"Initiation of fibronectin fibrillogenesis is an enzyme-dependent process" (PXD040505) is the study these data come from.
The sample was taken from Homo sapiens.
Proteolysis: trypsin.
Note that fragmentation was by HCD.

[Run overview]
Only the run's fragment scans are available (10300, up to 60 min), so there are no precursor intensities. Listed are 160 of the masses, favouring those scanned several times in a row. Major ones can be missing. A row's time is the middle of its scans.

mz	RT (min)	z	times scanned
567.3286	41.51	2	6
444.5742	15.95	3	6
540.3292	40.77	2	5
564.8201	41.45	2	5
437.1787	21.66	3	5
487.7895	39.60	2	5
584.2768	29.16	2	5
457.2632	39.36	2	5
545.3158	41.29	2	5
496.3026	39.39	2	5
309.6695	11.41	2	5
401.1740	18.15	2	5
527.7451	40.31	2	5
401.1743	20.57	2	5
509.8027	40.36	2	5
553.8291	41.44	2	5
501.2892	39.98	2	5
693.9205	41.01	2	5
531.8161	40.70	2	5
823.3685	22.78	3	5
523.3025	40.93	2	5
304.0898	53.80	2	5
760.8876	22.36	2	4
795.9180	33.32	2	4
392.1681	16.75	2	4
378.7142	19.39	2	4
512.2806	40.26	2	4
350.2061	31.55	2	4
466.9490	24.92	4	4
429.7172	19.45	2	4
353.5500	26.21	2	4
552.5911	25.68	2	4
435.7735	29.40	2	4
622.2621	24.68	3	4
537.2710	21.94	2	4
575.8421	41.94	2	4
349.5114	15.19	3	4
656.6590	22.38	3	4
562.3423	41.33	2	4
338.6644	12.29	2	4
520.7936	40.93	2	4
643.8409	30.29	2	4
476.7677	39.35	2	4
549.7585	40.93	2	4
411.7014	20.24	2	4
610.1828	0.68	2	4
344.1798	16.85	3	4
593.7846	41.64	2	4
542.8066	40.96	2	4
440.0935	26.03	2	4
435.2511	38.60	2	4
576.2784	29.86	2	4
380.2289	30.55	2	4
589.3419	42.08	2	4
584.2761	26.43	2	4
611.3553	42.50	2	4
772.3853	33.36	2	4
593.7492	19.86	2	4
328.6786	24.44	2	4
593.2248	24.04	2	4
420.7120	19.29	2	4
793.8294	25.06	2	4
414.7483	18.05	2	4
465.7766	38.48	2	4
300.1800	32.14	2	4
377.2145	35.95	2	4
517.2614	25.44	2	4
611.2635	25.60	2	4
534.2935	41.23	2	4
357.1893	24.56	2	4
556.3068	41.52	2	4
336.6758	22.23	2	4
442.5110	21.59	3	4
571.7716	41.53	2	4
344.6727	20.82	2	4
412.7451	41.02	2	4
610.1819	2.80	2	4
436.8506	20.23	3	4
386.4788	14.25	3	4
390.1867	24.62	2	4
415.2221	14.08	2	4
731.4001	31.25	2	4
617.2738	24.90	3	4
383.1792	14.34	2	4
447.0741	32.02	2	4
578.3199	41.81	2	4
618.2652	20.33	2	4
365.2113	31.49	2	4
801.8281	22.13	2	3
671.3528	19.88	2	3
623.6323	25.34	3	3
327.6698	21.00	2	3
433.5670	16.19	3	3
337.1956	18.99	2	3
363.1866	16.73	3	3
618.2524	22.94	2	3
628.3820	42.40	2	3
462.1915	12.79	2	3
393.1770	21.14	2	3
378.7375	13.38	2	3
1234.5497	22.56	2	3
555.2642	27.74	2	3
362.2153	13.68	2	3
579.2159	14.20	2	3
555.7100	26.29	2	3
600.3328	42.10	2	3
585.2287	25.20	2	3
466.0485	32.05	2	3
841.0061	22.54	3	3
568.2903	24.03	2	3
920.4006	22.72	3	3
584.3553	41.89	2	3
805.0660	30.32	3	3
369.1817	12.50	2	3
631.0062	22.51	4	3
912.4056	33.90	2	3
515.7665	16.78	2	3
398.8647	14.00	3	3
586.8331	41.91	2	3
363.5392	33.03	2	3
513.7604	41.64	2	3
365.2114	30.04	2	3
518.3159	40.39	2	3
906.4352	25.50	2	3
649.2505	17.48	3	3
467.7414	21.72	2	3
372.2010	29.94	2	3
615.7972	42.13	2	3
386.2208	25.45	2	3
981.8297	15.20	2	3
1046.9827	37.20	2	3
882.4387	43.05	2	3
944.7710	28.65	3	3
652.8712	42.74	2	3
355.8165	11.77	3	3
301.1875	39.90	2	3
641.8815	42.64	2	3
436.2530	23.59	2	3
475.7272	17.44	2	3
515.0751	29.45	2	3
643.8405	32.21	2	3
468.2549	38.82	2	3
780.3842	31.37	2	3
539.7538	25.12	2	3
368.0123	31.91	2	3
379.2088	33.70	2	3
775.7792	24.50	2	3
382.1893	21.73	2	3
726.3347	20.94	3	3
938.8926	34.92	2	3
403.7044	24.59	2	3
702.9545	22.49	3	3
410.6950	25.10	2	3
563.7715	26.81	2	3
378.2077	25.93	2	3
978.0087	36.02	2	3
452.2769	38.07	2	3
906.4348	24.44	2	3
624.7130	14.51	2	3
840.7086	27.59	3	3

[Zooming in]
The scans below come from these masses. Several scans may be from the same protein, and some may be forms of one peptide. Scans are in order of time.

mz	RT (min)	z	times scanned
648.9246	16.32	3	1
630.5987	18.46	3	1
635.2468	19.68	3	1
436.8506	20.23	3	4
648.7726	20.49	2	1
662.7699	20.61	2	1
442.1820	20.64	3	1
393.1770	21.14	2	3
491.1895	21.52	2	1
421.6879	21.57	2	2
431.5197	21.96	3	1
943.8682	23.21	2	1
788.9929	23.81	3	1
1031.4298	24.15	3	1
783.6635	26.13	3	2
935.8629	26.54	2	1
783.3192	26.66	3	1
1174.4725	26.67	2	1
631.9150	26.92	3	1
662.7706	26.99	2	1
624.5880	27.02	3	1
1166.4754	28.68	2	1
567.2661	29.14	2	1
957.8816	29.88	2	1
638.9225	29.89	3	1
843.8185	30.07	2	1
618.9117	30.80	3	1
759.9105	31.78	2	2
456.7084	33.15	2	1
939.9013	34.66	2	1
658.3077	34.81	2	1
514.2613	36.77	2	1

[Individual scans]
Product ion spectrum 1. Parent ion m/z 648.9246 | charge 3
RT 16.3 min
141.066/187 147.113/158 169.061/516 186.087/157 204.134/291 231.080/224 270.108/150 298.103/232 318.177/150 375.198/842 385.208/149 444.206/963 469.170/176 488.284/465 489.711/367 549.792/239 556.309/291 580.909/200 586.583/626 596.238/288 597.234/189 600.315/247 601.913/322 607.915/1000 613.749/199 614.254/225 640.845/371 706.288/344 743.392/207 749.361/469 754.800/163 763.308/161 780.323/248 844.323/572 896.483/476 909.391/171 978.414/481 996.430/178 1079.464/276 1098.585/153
Matched peaks:
147.113	y(1)
204.134	y(2)
318.177	y(3)
375.198	y(4)
488.284	y(5)
749.361	y(7)
909.391	y(8)
996.430	y(9)
186.087	b(2)
614.254	b(6)
978.414	y(9)-H2O
489.711	y(9)-H2O²⁺
1079.464	y(10)-CH4SO
169.061	b(2)-NH3
298.103	b(3)-NH3
469.170	b(5)-NH3
596.238	b(6)-H2O
Shortlist:
* QGENGQM(cam)M(ox)SC(cam)TC(cam)LGNGK [favoured]

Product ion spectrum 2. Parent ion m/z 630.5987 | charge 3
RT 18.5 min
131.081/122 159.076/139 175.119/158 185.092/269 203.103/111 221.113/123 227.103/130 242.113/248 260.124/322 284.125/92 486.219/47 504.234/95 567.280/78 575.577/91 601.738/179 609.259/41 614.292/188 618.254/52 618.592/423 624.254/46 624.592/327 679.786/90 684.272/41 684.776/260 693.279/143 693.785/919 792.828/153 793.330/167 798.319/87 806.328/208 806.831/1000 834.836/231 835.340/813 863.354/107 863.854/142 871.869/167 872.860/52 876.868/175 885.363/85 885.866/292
Matched peaks:
221.113	y(2)
504.234	y(5)
601.738	b(10)²⁺
693.785	b(12)²⁺
806.831	b(14)²⁺
835.340	b(15)²⁺
885.866	b(16)²⁺
203.103	y(2)-H2O
260.124	y(3)-H2O
486.219	y(5)-H2O
684.776	b(12)-H2O²⁺
798.319	b(14)-NH3²⁺
876.868	b(16)-H2O²⁺
624.592	parent-H2O³⁺
131.081	int. GT-CO
159.076	int. GT
185.092	int. PS
227.103	int. EP
284.125	int. GEP
Shortlist:
* C(cam)DNC(cam)RRPGGEPSPEGTT [probable]

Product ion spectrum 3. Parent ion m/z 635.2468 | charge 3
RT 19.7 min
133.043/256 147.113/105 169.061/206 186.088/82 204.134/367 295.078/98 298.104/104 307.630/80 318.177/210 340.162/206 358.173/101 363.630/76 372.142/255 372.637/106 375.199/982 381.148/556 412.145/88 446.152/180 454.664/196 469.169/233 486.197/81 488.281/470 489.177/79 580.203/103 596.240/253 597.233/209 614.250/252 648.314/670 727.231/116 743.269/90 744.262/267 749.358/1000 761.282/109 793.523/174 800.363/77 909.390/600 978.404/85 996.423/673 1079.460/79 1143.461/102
Matched peaks:
147.113	y(1)
204.134	y(2)
318.177	y(3)
375.199	y(4)
488.281	y(5)
648.314	y(6)
749.358	y(7)
909.390	y(8)
996.423	y(9)
1143.461	y(10)
186.088	b(2)
486.197	b(5)
614.250	b(6)
761.282	b(7)
358.173	y(4)-NH3
978.404	y(9)-H2O
1079.460	y(10)-CH4SO
169.061	b(2)-NH3
298.104	b(3)-NH3
412.145	b(4)-NH3
469.169	b(5)-NH3
596.240	b(6)-H2O
597.233	b(6)-NH3
743.269	b(7)-H2O
744.262	b(7)-NH3
295.078	int. M(ox)M(ox)
133.043	immonium C(cam)
Shortlist:
* QGENGQM(ox)M(ox)SC(cam)TC(cam)LGNGK [secure]

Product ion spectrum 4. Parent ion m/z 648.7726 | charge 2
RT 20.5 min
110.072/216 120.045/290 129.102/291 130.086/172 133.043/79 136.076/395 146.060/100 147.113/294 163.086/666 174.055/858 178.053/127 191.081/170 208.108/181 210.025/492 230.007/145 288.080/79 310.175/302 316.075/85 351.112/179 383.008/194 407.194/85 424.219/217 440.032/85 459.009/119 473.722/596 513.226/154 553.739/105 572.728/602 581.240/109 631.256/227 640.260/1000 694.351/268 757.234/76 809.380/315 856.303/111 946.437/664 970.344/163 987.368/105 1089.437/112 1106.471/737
Matched peaks:
147.113	y(1)
310.175	y(2)
424.219	y(3)
694.351	y(6)
809.380	y(7)
946.437	y(8)
473.722	y(8)²⁺
1106.471	y(9)
553.739	y(9)²⁺
351.112	b(2)
987.368	b(8)
129.102	y(1)-H2O
130.086	y(1)-NH3
407.194	y(3)-NH3
1089.437	y(9)-NH3
757.234	b(6)-NH3
856.303	b(7)-NH3
970.344	b(8)-NH3
163.086	a(1)
640.260	parent-NH3²⁺
110.072	immonium H
133.043	immonium C(cam)
136.076	immonium Y
Shortlist:
* W(kyn)C(cam)HDNGVNYK [probable]

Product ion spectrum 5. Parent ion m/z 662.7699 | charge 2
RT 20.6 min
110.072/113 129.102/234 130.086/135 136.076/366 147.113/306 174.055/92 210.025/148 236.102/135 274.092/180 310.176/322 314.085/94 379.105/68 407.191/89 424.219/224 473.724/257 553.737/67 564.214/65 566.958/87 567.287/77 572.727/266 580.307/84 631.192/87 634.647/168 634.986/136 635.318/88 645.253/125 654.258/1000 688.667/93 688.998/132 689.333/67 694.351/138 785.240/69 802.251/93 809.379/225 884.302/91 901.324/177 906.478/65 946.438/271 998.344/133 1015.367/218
Relative to scan 4, this peptide measures about 27.99 Da heavier. Recurring here: scan 4's y(1), y(2), y(3), y(6), y(7), y(8), y(8)²⁺ and y(9)²⁺. Shifted by that mass: scan 4's b(2) to 379.105, b(8) to 1015.367.
Matched peaks:
147.113	y(1)
310.176	y(2)
424.219	y(3)
580.307	y(5)
694.351	y(6)
809.379	y(7)
946.438	y(8)
473.724	y(8)²⁺
553.737	y(9)²⁺
379.105	b(2)
631.192	b(4)
802.251	b(6)
901.324	b(7)
1015.367	b(8)
129.102	y(1)-H2O
130.086	y(1)-NH3
407.191	y(3)-NH3
884.302	b(7)-NH3
998.344	b(8)-NH3
654.258	parent-NH3²⁺
110.072	immonium H
136.076	immonium Y
Shortlist:
* W(diox)C(cam)HDNGVNYK [probable]

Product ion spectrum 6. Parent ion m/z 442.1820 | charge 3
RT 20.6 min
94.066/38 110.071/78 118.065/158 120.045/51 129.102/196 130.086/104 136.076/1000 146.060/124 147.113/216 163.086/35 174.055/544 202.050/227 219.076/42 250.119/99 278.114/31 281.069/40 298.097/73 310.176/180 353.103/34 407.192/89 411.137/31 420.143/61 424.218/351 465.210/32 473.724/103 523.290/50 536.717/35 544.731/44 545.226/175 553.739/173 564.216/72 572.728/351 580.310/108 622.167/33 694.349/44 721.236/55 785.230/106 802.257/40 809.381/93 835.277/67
The same neutral mass as scan 5, in a different charge state and at about the same time. The peaks in common include that scan's y(1), y(2), y(3), y(5), y(6), y(7), y(8)²⁺ and y(9)²⁺.
Matched peaks:
147.113	y(1)
310.176	y(2)
424.218	y(3)
523.290	y(4)
580.310	y(5)
694.349	y(6)
809.381	y(7)
473.724	y(8)²⁺
553.739	y(9)²⁺
802.257	b(6)
129.102	y(1)-H2O
130.086	y(1)-NH3
407.192	y(3)-NH3
465.210	y(8)-NH3²⁺
544.731	y(9)-H2O²⁺
545.226	y(9)-NH3²⁺
785.230	b(6)-NH3
250.119	int. NY-CO
278.114	int. NY
298.097	int. C(cam)H
110.071	immonium H
136.076	immonium Y
Shortlist:
* W(diox)C(cam)HDNGVNYK [probable]

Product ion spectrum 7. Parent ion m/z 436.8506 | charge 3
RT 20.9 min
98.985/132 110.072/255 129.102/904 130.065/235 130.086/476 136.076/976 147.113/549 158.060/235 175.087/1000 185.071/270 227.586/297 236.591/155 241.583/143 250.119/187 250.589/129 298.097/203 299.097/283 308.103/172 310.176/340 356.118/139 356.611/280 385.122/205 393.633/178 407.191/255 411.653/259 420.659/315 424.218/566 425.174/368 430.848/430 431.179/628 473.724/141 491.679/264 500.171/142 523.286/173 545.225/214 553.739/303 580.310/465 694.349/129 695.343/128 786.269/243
Relative to scan 4, the neutral mass is about 12.00 Da heavier. Shared peaks include scan 4's y(1), y(2), y(3), y(6), y(8)²⁺ and y(9)²⁺.
Matched peaks:
147.113	y(1)
310.176	y(2)
424.218	y(3)
523.286	y(4)
580.310	y(5)
694.349	y(6)
473.724	y(8)²⁺
553.739	y(9)²⁺
500.171	b(3)
250.589	b(3)²⁺
308.103	b(4)²⁺
786.269	b(6)
393.633	b(6)²⁺
129.102	y(1)-H2O
130.086	y(1)-NH3
407.191	y(3)-NH3
545.225	y(9)-NH3²⁺
241.583	b(3)-H2O²⁺
299.097	b(4)-H2O²⁺
356.118	b(5)-H2O²⁺
356.611	b(5)-NH3²⁺
385.122	b(6)-NH3²⁺
491.679	b(8)-NH3²⁺
175.087	a(1)
430.848	parent-H2O³⁺
431.179	parent-NH3³⁺
298.097	int. C(cam)H
110.072	immonium H
136.076	immonium Y
Shortlist:
* W(ox)C(cam)HDNGVNYK [probable]

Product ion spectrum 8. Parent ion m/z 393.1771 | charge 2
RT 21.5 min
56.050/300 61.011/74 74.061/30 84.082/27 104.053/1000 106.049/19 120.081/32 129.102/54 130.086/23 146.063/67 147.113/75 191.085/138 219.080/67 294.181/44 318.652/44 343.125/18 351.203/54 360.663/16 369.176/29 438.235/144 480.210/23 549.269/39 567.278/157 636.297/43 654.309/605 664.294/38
Matched peaks:
147.113	y(1)
294.181	y(2)
351.203	y(3)
438.235	y(4)
567.278	y(5)
654.309	y(6)
219.080	b(2)
129.102	y(1)-H2O
130.086	y(1)-NH3
549.269	y(5)-H2O
636.297	y(6)-H2O
318.652	y(6)-H2O²⁺
191.085	a(2)
84.082	immonium K-NH3
104.053	immonium M
120.081	immonium F
Shortlist:
* MSESGFK [secure]

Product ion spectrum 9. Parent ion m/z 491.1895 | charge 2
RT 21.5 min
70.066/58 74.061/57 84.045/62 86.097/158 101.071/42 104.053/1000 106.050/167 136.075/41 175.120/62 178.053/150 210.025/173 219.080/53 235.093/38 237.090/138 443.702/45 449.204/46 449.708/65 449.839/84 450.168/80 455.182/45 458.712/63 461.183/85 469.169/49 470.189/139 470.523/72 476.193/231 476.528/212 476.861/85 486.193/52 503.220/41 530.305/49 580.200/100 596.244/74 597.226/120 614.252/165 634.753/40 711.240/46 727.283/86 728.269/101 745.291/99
Matched peaks:
106.050	y(1)
237.090	y(2)
486.193	b(5)
614.252	b(6)
745.291	b(7)
219.080	y(2)-H2O
469.169	b(5)-NH3
596.244	b(6)-H2O
597.226	b(6)-NH3
727.283	b(7)-H2O
728.269	b(7)-NH3
101.071	a(1)
84.045	immonium E-H2O
104.053	immonium M
Shortlist:
* QGENGQMMS [secure]

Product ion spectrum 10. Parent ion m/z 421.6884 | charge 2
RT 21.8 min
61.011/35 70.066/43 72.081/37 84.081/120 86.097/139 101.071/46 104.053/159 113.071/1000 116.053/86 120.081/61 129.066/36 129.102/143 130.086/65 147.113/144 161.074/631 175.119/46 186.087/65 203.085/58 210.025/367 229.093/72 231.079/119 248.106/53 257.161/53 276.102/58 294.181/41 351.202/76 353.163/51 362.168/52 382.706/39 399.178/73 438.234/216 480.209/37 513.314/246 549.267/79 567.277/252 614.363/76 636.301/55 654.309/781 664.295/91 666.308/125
Relative to scan 8, the neutral mass is about 57.02 Da heavier. Shared peaks include that scan's y(1), y(2), y(3), y(4), y(5) and y(6). Shifted by that mass: that scan's b(2) to 276.102.
Matched peaks:
147.113	y(1)
294.181	y(2)
351.202	y(3)
438.234	y(4)
567.277	y(5)
654.309	y(6)
276.102	b(2)
129.102	y(1)-H2O
130.086	y(1)-NH3
549.267	y(5)-H2O
636.301	y(6)-H2O
161.074	a(1)
248.106	a(2)
84.081	immonium K-NH3
104.053	immonium M
120.081	immonium F
Shortlist:
* (cam)-MSESGFK [probable]
* M(cam)SESGFK [outside chance]
Positional isomers that this scan does not fully resolve.

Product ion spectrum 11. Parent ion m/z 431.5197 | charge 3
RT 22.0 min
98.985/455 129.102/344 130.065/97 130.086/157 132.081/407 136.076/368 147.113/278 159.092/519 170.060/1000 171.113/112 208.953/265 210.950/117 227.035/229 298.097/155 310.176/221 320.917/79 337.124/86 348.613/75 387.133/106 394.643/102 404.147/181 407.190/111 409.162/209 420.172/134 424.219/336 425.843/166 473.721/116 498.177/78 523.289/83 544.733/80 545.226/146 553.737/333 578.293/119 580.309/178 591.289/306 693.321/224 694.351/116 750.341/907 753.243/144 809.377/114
Against scan 4, this peptide measures about 3.99 Da lighter. Recurring here: that scan's y(1), y(2), y(3), y(6), y(7), y(8)²⁺ and y(9)²⁺.
Matched peaks:
147.113	y(1)
310.176	y(2)
424.219	y(3)
523.289	y(4)
580.309	y(5)
694.351	y(6)
809.377	y(7)
473.721	y(8)²⁺
553.737	y(9)²⁺
129.102	y(1)-H2O
130.086	y(1)-NH3
407.190	y(3)-NH3
544.733	y(9)-H2O²⁺
545.226	y(9)-NH3²⁺
348.613	b(5)-NH3²⁺
753.243	b(6)-NH3
425.843	parent-NH3³⁺
136.076	immonium Y
159.092	immonium W
Shortlist:
* WC(cam)HDNGVNYK [secure]

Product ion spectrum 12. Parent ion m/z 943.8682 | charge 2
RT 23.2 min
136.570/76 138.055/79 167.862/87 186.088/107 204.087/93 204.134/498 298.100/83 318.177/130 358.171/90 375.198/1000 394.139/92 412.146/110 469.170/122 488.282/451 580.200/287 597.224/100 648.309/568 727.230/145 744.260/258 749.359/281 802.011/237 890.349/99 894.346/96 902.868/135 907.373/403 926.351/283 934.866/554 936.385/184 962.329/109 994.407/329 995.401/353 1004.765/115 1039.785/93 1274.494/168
Against scan 3, this peptide measures about 17.00 Da lighter. The peaks in common include that scan's y(2), y(3), y(4), y(5), y(6) and y(7).
Matched peaks:
204.134	y(2)
318.177	y(3)
375.198	y(4)
488.282	y(5)
648.309	y(6)
749.359	y(7)
298.100	b(3)
412.146	b(4)
469.170	b(5)
597.224	b(6)
744.260	b(7)
358.171	y(4)-NH3
394.139	b(4)-H2O
580.200	b(6)-NH3
727.230	b(7)-NH3
186.088	int. GQ
Shortlist:
* (pyro)-QGENGQM(ox)M(ox)SC(cam)TC(cam)LGNGK [probable]

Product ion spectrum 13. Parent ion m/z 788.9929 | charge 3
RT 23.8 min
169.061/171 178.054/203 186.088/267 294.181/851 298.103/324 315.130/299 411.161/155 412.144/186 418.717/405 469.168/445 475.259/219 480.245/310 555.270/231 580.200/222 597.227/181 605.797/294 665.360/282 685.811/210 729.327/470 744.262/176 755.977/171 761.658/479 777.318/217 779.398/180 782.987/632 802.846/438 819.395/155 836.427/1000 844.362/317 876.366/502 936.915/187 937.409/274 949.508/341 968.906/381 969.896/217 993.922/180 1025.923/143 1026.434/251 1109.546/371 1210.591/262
Compared with scan 3, the neutral mass is about 461.24 Da heavier. Shared peaks include scan 3's b(2). Moved by the same mass: scan 3's y(2) to 665.360 (y(6) here), y(3) to 779.398 (y(7) here), y(4) to 836.427 (y(8) here), y(5) to 949.508 (y(9) here), y(6) to 1109.546 (y(10) here).
Matched peaks:
294.181	y(2)
480.245	y(4)
665.360	y(6)
779.398	y(7)
836.427	y(8)
418.717	y(8)²⁺
949.508	y(9)
475.259	y(9)²⁺
1109.546	y(10)
555.270	y(10)²⁺
1210.591	y(11)
605.797	y(11)²⁺
685.811	y(12)²⁺
729.327	y(13)²⁺
802.846	y(14)²⁺
876.366	y(15)²⁺
968.906	y(17)²⁺
1025.923	y(18)²⁺
186.088	b(2)
315.130	b(3)
819.395	y(8)-NH3
844.362	y(15)-CH4SO²⁺
993.922	y(18)-CH4SO²⁺
169.061	b(2)-NH3
298.103	b(3)-NH3
411.161	b(4)-H2O
412.144	b(4)-NH3
469.168	b(5)-NH3
597.227	b(6)-NH3
744.262	b(7)-NH3
782.987	parent-H2O³⁺
Shortlist:
* QGENGQM(ox)M(ox)SC(cam)TC(cam)LGNGKGEFK [secure]

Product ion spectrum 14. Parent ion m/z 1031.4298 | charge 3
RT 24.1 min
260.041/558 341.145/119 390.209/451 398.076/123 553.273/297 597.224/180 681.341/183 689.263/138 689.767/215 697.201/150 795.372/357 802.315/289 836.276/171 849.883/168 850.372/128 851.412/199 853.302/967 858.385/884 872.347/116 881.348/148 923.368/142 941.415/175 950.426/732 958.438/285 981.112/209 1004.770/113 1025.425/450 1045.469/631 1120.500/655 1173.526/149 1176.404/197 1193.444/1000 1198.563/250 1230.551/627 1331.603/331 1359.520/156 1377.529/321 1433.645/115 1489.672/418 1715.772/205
Matched peaks:
390.209	y(3)
553.273	y(4)
795.372	y(6)
958.438	y(7)
1045.469	y(8)
1173.526	y(9)
1230.551	y(10)
1331.603	y(11)
1489.672	y(13)
1715.772	y(15)
858.385	y(15)²⁺
950.426	y(17)²⁺
1120.500	y(21)²⁺
697.201	b(5)
853.302	b(6)
1193.444	b(10)
597.224	b(10)²⁺
1377.529	b(12)
689.263	b(12)²⁺
802.315	b(14)²⁺
881.348	b(16)²⁺
941.415	y(7)-NH3
836.276	b(6)-NH3
1176.404	b(10)-NH3
1359.520	b(12)-H2O
872.347	b(16)-H2O²⁺
923.368	b(17)-NH3²⁺
1025.425	parent-H2O³⁺
341.145	int. PGGE
689.767	b(12)²⁺ isotope
Shortlist:
* C(triox)DNC(cam)RRPGGEPSPEGTTGQSYNQYSQR [probable]

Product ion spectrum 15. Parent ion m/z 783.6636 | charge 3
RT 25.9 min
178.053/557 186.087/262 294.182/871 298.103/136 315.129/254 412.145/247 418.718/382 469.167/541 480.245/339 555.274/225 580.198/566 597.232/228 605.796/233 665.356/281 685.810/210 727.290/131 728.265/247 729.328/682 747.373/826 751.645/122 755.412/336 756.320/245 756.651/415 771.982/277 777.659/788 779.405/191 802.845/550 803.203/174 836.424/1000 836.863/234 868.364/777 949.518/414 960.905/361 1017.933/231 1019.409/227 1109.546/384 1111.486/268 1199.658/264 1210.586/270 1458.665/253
Relative to scan 13, this peptide measures about 15.99 Da lighter. Shared peaks include scan 13's y(9), y(10), y(10)²⁺, y(11), y(11)²⁺, y(12)²⁺, y(13)²⁺ and y(14)²⁺. Moved by the same mass, divided by the ion's charge: scan 13's y(15)²⁺ to 868.364, y(17)²⁺ to 960.905, y(18)²⁺ to 1017.933.
Matched peaks:
294.182	y(2)
480.245	y(4)
665.356	y(6)
779.405	y(7)
836.424	y(8)
418.718	y(8)²⁺
949.518	y(9)
1109.546	y(10)
555.274	y(10)²⁺
1210.586	y(11)
605.796	y(11)²⁺
685.810	y(12)²⁺
729.328	y(13)²⁺
802.845	y(14)²⁺
868.364	y(15)²⁺
960.905	y(17)²⁺
1017.933	y(18)²⁺
186.087	b(2)
315.129	b(3)
298.103	b(3)-NH3
412.145	b(4)-NH3
469.167	b(5)-NH3
597.232	b(6)-NH3
727.290	b(7)-H2O
728.265	b(7)-NH3
1019.409	b(19)-H2O²⁺
777.659	parent-H2O³⁺
Shortlist:
* QGENGQMM(ox)SC(cam)TC(cam)LGNGKGEFK [secure]

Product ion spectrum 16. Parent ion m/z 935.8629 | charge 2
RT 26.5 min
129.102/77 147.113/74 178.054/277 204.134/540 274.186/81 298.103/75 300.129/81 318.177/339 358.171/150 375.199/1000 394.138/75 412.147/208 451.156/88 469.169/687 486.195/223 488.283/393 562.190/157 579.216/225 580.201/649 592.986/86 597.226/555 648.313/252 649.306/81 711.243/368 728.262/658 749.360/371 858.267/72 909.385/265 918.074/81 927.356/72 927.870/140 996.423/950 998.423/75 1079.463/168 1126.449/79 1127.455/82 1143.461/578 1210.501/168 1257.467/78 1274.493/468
Compared with scan 12, the neutral mass is about 16.01 Da lighter. Recurring here: that scan's b(5), b(6), y(2), y(3), y(4), y(5), y(6) and y(7). Moved by the same mass: scan 12's b(7) to 728.262.
Matched peaks:
147.113	y(1)
204.134	y(2)
318.177	y(3)
375.199	y(4)
488.283	y(5)
648.313	y(6)
749.360	y(7)
909.385	y(8)
996.423	y(9)
1143.461	y(10)
1274.493	y(11)
298.103	b(3)
412.147	b(4)
469.169	b(5)
597.226	b(6)
728.262	b(7)
129.102	y(1)-H2O
358.171	y(4)-NH3
1079.463	y(10)-CH4SO
1210.501	y(11)-CH4SO
1257.467	y(11)-NH3
394.138	b(4)-H2O
451.156	b(5)-H2O
579.216	b(6)-H2O
580.201	b(6)-NH3
711.243	b(7)-NH3
858.267	b(8)-NH3
927.356	parent-NH3²⁺
300.129	int. NGQ
Shortlist:
* (pyro)-QGENGQMM(ox)SC(cam)TC(cam)LGNGK [secure]

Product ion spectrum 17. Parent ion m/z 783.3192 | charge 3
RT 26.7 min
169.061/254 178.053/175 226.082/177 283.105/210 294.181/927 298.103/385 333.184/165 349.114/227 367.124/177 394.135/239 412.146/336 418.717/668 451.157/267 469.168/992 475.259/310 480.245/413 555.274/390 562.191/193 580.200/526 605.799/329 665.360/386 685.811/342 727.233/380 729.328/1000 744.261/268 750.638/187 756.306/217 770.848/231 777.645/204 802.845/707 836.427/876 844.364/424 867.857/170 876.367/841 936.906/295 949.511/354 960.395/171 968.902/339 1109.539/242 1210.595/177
Against scan 15, this peptide measures about 1.03 Da lighter. Shared peaks include scan 15's y(9), y(10), y(10)²⁺, y(11), y(11)²⁺, y(12)²⁺, y(13)²⁺ and y(14)²⁺.
Matched peaks:
294.181	y(2)
480.245	y(4)
665.360	y(6)
333.184	y(6)²⁺
836.427	y(8)
418.717	y(8)²⁺
949.511	y(9)
475.259	y(9)²⁺
1109.539	y(10)
555.274	y(10)²⁺
1210.595	y(11)
605.799	y(11)²⁺
685.811	y(12)²⁺
729.328	y(13)²⁺
802.845	y(14)²⁺
876.367	y(15)²⁺
968.902	y(17)²⁺
169.061	b(2)
298.103	b(3)
412.146	b(4)
469.168	b(5)
744.261	b(7)
770.848	y(14)-CH4SO²⁺
844.364	y(15)-CH4SO²⁺
867.857	y(15)-NH3²⁺
936.906	y(17)-CH4SO²⁺
960.395	y(17)-NH3²⁺
394.135	b(4)-H2O
451.157	b(5)-H2O
580.200	b(6)-NH3
727.233	b(7)-NH3
777.645	parent-NH3³⁺
349.114	int. SC(cam)T
Shortlist:
* (pyro)-QGENGQM(ox)M(ox)SC(cam)TC(cam)LGNGKGEFK [secure]

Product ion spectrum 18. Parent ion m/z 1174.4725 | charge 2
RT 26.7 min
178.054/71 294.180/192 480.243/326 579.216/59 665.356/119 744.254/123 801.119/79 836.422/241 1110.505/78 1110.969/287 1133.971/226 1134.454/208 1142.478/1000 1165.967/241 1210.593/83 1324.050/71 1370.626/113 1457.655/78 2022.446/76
Same neutral mass as scan 17, in a different charge state and at about the same time. Shared peaks include that scan's b(7), y(2), y(4), y(6), y(8) and y(11).
Matched peaks:
294.180	y(2)
480.243	y(4)
665.356	y(6)
836.422	y(8)
1210.593	y(11)
1370.626	y(12)
1457.655	y(13)
744.254	b(7)
579.216	b(6)-H2O
1165.967	parent-NH3²⁺
Shortlist:
* (pyro)-QGENGQM(ox)M(ox)SC(cam)TC(cam)LGNGKGEFK [probable]

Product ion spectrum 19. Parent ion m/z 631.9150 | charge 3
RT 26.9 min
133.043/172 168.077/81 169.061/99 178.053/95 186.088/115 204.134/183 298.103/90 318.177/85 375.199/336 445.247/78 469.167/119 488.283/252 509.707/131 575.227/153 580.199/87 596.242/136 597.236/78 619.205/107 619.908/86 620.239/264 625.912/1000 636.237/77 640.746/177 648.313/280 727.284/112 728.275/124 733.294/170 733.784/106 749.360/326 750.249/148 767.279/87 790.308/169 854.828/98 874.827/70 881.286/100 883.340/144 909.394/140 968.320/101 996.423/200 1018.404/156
Matched peaks: none
Shortlist: no confident match

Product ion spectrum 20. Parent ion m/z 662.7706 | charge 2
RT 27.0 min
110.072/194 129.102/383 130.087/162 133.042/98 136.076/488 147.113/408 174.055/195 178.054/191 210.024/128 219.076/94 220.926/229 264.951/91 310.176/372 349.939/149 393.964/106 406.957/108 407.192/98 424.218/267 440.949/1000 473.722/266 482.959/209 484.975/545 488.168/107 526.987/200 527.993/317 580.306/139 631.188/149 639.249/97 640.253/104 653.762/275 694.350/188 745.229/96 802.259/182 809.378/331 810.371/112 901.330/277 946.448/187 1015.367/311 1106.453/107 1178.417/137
The same precursor as scan 5, but 6 min later. Recurring here: scan 5's y(1), y(2), y(3), y(5), y(6), y(7), y(8) and y(8)²⁺.
Matched peaks:
147.113	y(1)
310.176	y(2)
424.218	y(3)
580.306	y(5)
694.350	y(6)
809.378	y(7)
946.448	y(8)
473.722	y(8)²⁺
1106.453	y(9)
631.188	b(4)
745.229	b(5)
802.259	b(6)
901.330	b(7)
1015.367	b(8)
1178.417	b(9)
129.102	y(1)-H2O
130.087	y(1)-NH3
407.192	y(3)-NH3
488.168	a(3)
653.762	parent-H2O²⁺
110.072	immonium H
133.042	immonium C(cam)
136.076	immonium Y
Shortlist:
* W(diox)C(cam)HDNGVNYK [probable]

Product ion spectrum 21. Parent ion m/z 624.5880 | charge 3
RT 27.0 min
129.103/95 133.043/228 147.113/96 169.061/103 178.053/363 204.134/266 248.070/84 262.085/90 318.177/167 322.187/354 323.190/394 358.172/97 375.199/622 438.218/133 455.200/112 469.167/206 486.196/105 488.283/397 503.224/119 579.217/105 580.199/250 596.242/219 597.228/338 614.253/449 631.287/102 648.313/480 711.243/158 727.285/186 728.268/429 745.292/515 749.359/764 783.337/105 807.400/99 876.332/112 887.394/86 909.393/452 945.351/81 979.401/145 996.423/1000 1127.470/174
Against scan 3, this peptide measures about 31.98 Da lighter. The peaks in common include scan 3's y(2), y(3), y(4), y(5), y(6), y(7), y(8) and y(9).
Matched peaks:
147.113	y(1)
204.134	y(2)
318.177	y(3)
375.199	y(4)
488.283	y(5)
648.313	y(6)
749.359	y(7)
909.393	y(8)
455.200	y(8)²⁺
996.423	y(9)
1127.470	y(10)
486.196	b(5)
614.253	b(6)
745.292	b(7)
876.332	b(8)
129.103	y(1)-H2O
358.172	y(4)-NH3
631.287	y(6)-NH3
979.401	y(9)-NH3
169.061	b(2)-NH3
469.167	b(5)-NH3
596.242	b(6)-H2O
597.228	b(6)-NH3
727.285	b(7)-H2O
728.268	b(7)-NH3
945.351	b(9)-H2O
248.070	int. SC(cam)
262.085	int. C(cam)T
133.043	immonium C(cam)
Shortlist:
* QGENGQMMSC(cam)TC(cam)LGNGK [secure]

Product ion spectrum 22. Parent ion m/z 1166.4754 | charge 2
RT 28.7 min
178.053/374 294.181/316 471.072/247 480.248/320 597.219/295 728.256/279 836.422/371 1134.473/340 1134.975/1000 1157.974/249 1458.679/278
Relative to scan 18, the neutral mass is about 15.99 Da lighter. Recurring here: that scan's y(2), y(4) and y(8). Shifted by that mass: that scan's b(7) to 728.256.
Matched peaks:
294.181	y(2)
480.248	y(4)
836.422	y(8)
597.219	b(6)
728.256	b(7)
1134.473	parent-CH4SO²⁺
1157.974	parent-NH3²⁺
Shortlist:
* (pyro)-QGENGQMM(ox)SC(cam)TC(cam)LGNGKGEFK [favoured]
* (pyro)-QGENGQM(ox)MSC(cam)TC(cam)LGNGKGEFK [outside chance]
Positional isomers that this scan does not fully resolve.

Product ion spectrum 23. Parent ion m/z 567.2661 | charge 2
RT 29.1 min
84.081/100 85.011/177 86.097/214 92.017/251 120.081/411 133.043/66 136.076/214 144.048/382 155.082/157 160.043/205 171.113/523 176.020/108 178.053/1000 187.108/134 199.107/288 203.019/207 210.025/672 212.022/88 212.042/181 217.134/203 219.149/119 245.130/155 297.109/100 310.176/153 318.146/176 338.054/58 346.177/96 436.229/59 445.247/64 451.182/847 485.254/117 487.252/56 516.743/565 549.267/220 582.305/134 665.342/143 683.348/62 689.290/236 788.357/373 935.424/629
Matched peaks:
297.109	y(2)
451.182	y(4)
689.290	y(6)
788.357	y(7)
935.424	y(8)
516.743	y(9)²⁺
199.107	b(2)
346.177	b(3)
445.247	b(4)
683.348	b(6)
665.342	b(6)-H2O
171.113	a(2)
155.082	int. PG
217.134	int. PF-CO
245.130	int. PF
318.146	int. PGY
485.254	int. FVTH
582.305	int. PFVTH
120.081	immonium F
136.076	immonium Y
Shortlist:
* TPFVTHPGYD [secure]

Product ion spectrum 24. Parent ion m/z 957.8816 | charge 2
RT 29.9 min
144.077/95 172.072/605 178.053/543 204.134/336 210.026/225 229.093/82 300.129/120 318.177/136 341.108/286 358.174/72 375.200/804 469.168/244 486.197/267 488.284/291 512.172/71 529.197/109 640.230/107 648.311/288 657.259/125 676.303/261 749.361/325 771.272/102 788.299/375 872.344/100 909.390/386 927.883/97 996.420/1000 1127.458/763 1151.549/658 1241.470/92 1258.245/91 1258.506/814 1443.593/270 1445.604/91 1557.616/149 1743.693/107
Against scan 21, the neutral mass is about 43.01 Da heavier. Recurring here: that scan's y(3), y(4), y(5), y(6), y(7), y(8), y(9) and y(10). Shifted by that mass: that scan's b(5) to 529.197, b(6) to 657.259, b(7) to 788.299.
Matched peaks:
204.134	y(2)
318.177	y(3)
375.200	y(4)
488.284	y(5)
648.311	y(6)
749.361	y(7)
909.390	y(8)
996.420	y(9)
1127.458	y(10)
1258.506	y(11)
1443.593	y(13)
1557.616	y(14)
1743.693	y(16)
872.344	y(16)²⁺
172.072	b(1)
229.093	b(2)
529.197	b(5)
657.259	b(6)
788.299	b(7)
358.174	y(4)-NH3
1241.470	y(11)-NH3
341.108	b(3)-NH3
512.172	b(5)-NH3
640.230	b(6)-NH3
771.272	b(7)-NH3
144.077	a(1)
300.129	int. NGQ
Shortlist:
* (carb)-QGENGQMMSC(cam)TC(cam)LGNGK [favoured]

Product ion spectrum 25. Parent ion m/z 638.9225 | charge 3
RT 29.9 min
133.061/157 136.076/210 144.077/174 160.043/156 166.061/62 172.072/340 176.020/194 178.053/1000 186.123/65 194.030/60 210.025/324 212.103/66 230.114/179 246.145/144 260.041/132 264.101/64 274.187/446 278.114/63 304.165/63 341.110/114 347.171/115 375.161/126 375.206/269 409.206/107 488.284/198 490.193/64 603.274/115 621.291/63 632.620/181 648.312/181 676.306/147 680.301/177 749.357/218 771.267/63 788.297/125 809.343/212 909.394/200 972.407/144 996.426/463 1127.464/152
Relative to scan 21, this peptide measures about 43.00 Da heavier. Recurring here: that scan's y(5), y(6), y(7), y(8), y(9) and y(10). Shifted by that mass: scan 21's b(7) to 788.297.
Matched peaks:
488.284	y(5)
648.312	y(6)
749.357	y(7)
909.394	y(8)
996.426	y(9)
1127.464	y(10)
172.072	b(1)
788.297	b(7)
186.123	y(2)-H2O
341.110	b(3)-NH3
771.267	b(7)-NH3
144.077	a(1)
Shortlist:
* (carb)-QGENGQMMSC(cam)TC(cam)LGNGK [probable]

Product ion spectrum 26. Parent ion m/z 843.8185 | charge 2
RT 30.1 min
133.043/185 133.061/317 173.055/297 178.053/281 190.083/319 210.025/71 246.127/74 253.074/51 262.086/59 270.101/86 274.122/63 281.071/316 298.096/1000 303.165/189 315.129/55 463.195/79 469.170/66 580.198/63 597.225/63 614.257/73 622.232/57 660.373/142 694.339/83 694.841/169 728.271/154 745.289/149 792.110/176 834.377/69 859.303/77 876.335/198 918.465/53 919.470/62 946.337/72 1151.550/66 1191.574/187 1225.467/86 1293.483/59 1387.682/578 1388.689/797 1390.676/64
Compared with scan 21, this peptide measures about 185.12 Da lighter. Recurring here: that scan's b(6), b(7) and b(8). Moved by the same mass: scan 21's y(3) to 133.061 (y(1) here), y(4) to 190.083 (y(2) here), y(5) to 303.165 (y(3) here), y(6) to 463.195 (y(4) here).
Matched peaks:
133.061	y(1)
190.083	y(2)
303.165	y(3)
463.195	y(4)
315.129	b(3)
614.257	b(6)
745.289	b(7)
876.335	b(8)
173.055	y(2)-NH3
469.170	b(5)-NH3
597.225	b(6)-NH3
728.271	b(7)-NH3
859.303	b(8)-NH3
946.337	b(9)-NH3
133.043	immonium C(cam)
Shortlist:
* QGENGQMMSC(cam)TC(cam)LGN [secure]

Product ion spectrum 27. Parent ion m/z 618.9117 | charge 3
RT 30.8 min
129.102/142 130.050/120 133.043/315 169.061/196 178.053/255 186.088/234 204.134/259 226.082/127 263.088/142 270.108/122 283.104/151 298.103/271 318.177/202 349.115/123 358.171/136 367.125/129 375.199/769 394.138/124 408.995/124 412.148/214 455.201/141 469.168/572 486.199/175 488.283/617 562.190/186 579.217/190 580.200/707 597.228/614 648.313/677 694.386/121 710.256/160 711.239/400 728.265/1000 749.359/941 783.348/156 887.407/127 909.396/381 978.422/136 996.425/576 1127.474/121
Compared with scan 16, the neutral mass is about 16.00 Da lighter. Shared peaks include that scan's y(2), y(3), y(4), y(5), y(6), y(7), y(8) and y(9). Shifted by that mass: that scan's y(10) to 1127.474.
Matched peaks:
204.134	y(2)
318.177	y(3)
375.199	y(4)
488.283	y(5)
648.313	y(6)
749.359	y(7)
909.396	y(8)
455.201	y(8)²⁺
996.425	y(9)
1127.474	y(10)
169.061	b(2)
298.103	b(3)
412.148	b(4)
469.168	b(5)
597.228	b(6)
728.265	b(7)
129.102	y(1)-H2O
358.171	y(4)-NH3
978.422	y(9)-H2O
394.138	b(4)-H2O
579.217	b(6)-H2O
580.200	b(6)-NH3
710.256	b(7)-H2O
711.239	b(7)-NH3
270.108	a(3)
186.088	int. GQ
263.088	int. MM
349.115	int. SC(cam)T
133.043	immonium C(cam)
Shortlist:
* (pyro)-QGENGQMMSC(cam)TC(cam)LGNGK [secure]

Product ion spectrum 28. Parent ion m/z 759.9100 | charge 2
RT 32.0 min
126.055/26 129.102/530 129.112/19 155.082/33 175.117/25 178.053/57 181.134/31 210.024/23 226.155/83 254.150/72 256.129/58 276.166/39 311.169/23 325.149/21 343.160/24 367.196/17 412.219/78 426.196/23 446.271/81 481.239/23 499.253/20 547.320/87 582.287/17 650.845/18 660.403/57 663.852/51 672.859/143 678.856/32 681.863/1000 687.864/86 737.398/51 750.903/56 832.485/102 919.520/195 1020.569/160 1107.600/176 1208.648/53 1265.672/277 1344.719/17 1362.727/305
Matched peaks:
175.117	y(1)
276.166	y(2)
446.271	y(4)
547.320	y(5)
660.403	y(6)
832.485	y(8)
919.520	y(9)
1020.569	y(10)
1107.600	y(11)
1208.648	y(12)
1265.672	y(13)
1362.727	y(14)
681.863	y(14)²⁺
254.150	b(2)
311.169	b(3)
412.219	b(4)
499.253	b(5)
672.859	y(14)-H2O²⁺
481.239	b(5)-H2O
582.287	b(6)-H2O
129.102	a(1)
226.155	a(2)
750.903	parent-H2O²⁺
155.082	int. PG
256.129	int. PGT
343.160	int. PGTS
Shortlist:
* (cam)-VPGTSTSATLTGLTR [probable]

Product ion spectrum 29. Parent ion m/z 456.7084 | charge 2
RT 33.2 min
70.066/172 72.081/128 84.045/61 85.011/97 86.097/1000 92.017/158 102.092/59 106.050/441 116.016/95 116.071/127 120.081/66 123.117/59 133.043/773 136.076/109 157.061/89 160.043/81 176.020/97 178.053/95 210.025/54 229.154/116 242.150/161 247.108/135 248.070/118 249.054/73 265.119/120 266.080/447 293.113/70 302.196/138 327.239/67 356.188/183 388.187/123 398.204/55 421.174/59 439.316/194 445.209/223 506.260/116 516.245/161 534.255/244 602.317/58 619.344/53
Matched peaks:
106.050	y(1)
266.080	y(2)
293.113	b(2)
534.255	b(5)
248.070	y(2)-H2O
388.187	b(3)-H2O
445.209	b(4)-H2O
516.245	b(5)-H2O
265.119	a(2)
506.260	a(5)
242.150	int. LGA
84.045	immonium E-H2O
86.097	immonium L/I
133.043	immonium C(cam)
136.076	immonium Y
Shortlist:
* EYLGAIC(cam)S [secure]

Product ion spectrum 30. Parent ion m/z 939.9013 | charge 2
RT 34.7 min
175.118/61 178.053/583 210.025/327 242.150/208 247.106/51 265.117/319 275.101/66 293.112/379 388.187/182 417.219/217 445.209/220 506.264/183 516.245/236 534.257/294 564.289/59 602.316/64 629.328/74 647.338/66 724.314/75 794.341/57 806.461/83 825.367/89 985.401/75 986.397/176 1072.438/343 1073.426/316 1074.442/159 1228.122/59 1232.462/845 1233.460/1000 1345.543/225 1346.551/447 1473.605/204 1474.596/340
Compared with scan 29, the neutral mass is about 966.39 Da heavier. The peaks in common include scan 29's b(2) and b(5). Moved by the same mass: scan 29's y(1) to 1072.438 (y(9) here), y(2) to 1232.462 (y(10) here).
Matched peaks:
175.118	y(1)
417.219	y(4)
564.289	y(5)
724.314	y(6)
825.367	y(7)
985.401	y(8)
1072.438	y(9)
1232.462	y(10)
1345.543	y(11)
1473.605	y(13)
293.112	b(2)
534.257	b(5)
647.338	b(6)
275.101	b(2)-H2O
388.187	b(3)-H2O
445.209	b(4)-H2O
516.245	b(5)-H2O
629.328	b(6)-H2O
265.117	a(2)
506.264	a(5)
242.150	int. LGA
1233.460	y(10) isotope
Shortlist:
* EYLGAIC(cam)SC(cam)TC(cam)FGGQR [secure]

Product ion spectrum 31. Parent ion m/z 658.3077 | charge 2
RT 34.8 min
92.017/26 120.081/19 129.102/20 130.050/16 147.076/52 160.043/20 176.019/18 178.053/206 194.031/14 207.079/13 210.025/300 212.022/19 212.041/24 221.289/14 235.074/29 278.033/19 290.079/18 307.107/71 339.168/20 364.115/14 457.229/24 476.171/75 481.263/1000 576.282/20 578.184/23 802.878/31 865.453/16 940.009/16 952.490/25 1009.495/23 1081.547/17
Matched peaks:
147.076	y(1)
307.107	y(2)
865.453	y(7)
952.490	y(8)
1081.547	y(9)
235.074	b(2)
364.115	b(3)
1009.495	b(9)
130.050	y(1)-NH3
290.079	y(2)-NH3
576.282	y(10)-NH3²⁺
207.079	a(2)
120.081	immonium F
Shortlist:
* M(ox)SESGFKLLC(cam)Q [secure]

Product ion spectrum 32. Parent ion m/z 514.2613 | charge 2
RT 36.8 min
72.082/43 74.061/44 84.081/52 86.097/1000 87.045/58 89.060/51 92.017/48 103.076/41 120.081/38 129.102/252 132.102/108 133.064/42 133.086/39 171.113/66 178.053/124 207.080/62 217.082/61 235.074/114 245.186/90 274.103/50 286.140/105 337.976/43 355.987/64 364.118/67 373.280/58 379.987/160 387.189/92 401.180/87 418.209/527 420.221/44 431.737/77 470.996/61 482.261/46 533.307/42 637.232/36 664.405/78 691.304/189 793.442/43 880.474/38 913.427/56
Against scan 31, this peptide measures about 288.09 Da lighter. Recurring here: that scan's b(2) and b(3). Moved by the same mass: scan 31's y(8) to 664.405 (y(6) here), y(9) to 793.442 (y(7) here).
Matched peaks:
132.102	y(1)
245.186	y(2)
373.280	y(3)
664.405	y(6)
793.442	y(7)
880.474	y(8)
235.074	b(2)
364.118	b(3)
431.737	y(8)-H2O²⁺
637.232	b(6)-H2O
207.080	a(2)
482.261	parent-CH4SO²⁺
217.082	int. SE
274.103	int. ESG
420.221	int. SGFK
84.081	immonium K-NH3
86.097	immonium L/I
120.081	immonium F
Shortlist:
* M(ox)SESGFKLL [secure]

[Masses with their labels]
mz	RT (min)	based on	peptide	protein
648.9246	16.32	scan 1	QGENGQM(cam)M(ox)SC(cam)TC(cam)LGNGK (uncertain)	FN1, if the peptide is right
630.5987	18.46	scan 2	C(cam)DNC(cam)RRPGGEPSPEGTT	FN1
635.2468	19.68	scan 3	QGENGQM(ox)M(ox)SC(cam)TC(cam)LGNGK	FN1
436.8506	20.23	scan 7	W(ox)C(cam)HDNGVNYK	FN1
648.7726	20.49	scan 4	W(kyn)C(cam)HDNGVNYK	FN1
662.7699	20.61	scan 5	W(diox)C(cam)HDNGVNYK	FN1
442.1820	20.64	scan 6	W(diox)C(cam)HDNGVNYK	FN1
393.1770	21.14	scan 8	MSESGFK	FN1
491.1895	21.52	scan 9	QGENGQMMS	FN1
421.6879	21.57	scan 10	(cam)-MSESGFK (site uncertain)	FN1
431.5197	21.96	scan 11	WC(cam)HDNGVNYK	FN1
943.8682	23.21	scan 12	(pyro)-QGENGQM(ox)M(ox)SC(cam)TC(cam)LGNGK	FN1
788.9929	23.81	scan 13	QGENGQM(ox)M(ox)SC(cam)TC(cam)LGNGKGEFK	FN1
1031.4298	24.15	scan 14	C(triox)DNC(cam)RRPGGEPSPEGTTGQSYNQYSQR	FN1
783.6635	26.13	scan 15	QGENGQMM(ox)SC(cam)TC(cam)LGNGKGEFK	FN1
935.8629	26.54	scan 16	(pyro)-QGENGQMM(ox)SC(cam)TC(cam)LGNGK	FN1
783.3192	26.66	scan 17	(pyro)-QGENGQM(ox)M(ox)SC(cam)TC(cam)LGNGKGEFK	FN1
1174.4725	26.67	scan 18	(pyro)-QGENGQM(ox)M(ox)SC(cam)TC(cam)LGNGKGEFK	FN1
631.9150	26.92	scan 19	unknown	-
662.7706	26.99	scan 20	W(diox)C(cam)HDNGVNYK	FN1
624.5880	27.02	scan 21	QGENGQMMSC(cam)TC(cam)LGNGK	FN1
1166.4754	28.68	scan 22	(pyro)-QGENGQMM(ox)SC(cam)TC(cam)LGNGKGEFK (site uncertain)	FN1
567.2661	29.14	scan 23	TPFVTHPGYD	FN1
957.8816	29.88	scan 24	(carb)-QGENGQMMSC(cam)TC(cam)LGNGK (uncertain)	FN1, if the peptide is right
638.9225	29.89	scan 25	(carb)-QGENGQMMSC(cam)TC(cam)LGNGK	FN1
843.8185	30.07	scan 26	QGENGQMMSC(cam)TC(cam)LGN	FN1
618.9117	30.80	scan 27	(pyro)-QGENGQMMSC(cam)TC(cam)LGNGK	FN1
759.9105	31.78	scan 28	(cam)-VPGTSTSATLTGLTR	FN1
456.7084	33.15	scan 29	EYLGAIC(cam)S	FN1
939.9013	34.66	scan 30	EYLGAIC(cam)SC(cam)TC(cam)FGGQR	FN1
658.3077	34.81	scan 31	M(ox)SESGFKLLC(cam)Q	FN1
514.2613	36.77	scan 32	M(ox)SESGFKLL	FN1

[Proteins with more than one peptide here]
- Scans 2, 3, 4, 5, 6, 7, 8, 9, 10, 11, 12, 13, 14, 15, 16, 17, 18, 20, 21, 22, 23, 25, 26, 27, 28, 29, 30, 31 and 32: 14 peptides of Fibronectin (FN1, P02751). These scans cover residues 2111-2120, 2241-2255, 2315-2325, 2341-2350, 2358-2378, 2402-2417 and 2421-2447 of its 2477 residues. Scans 1 and 24 may belong here too.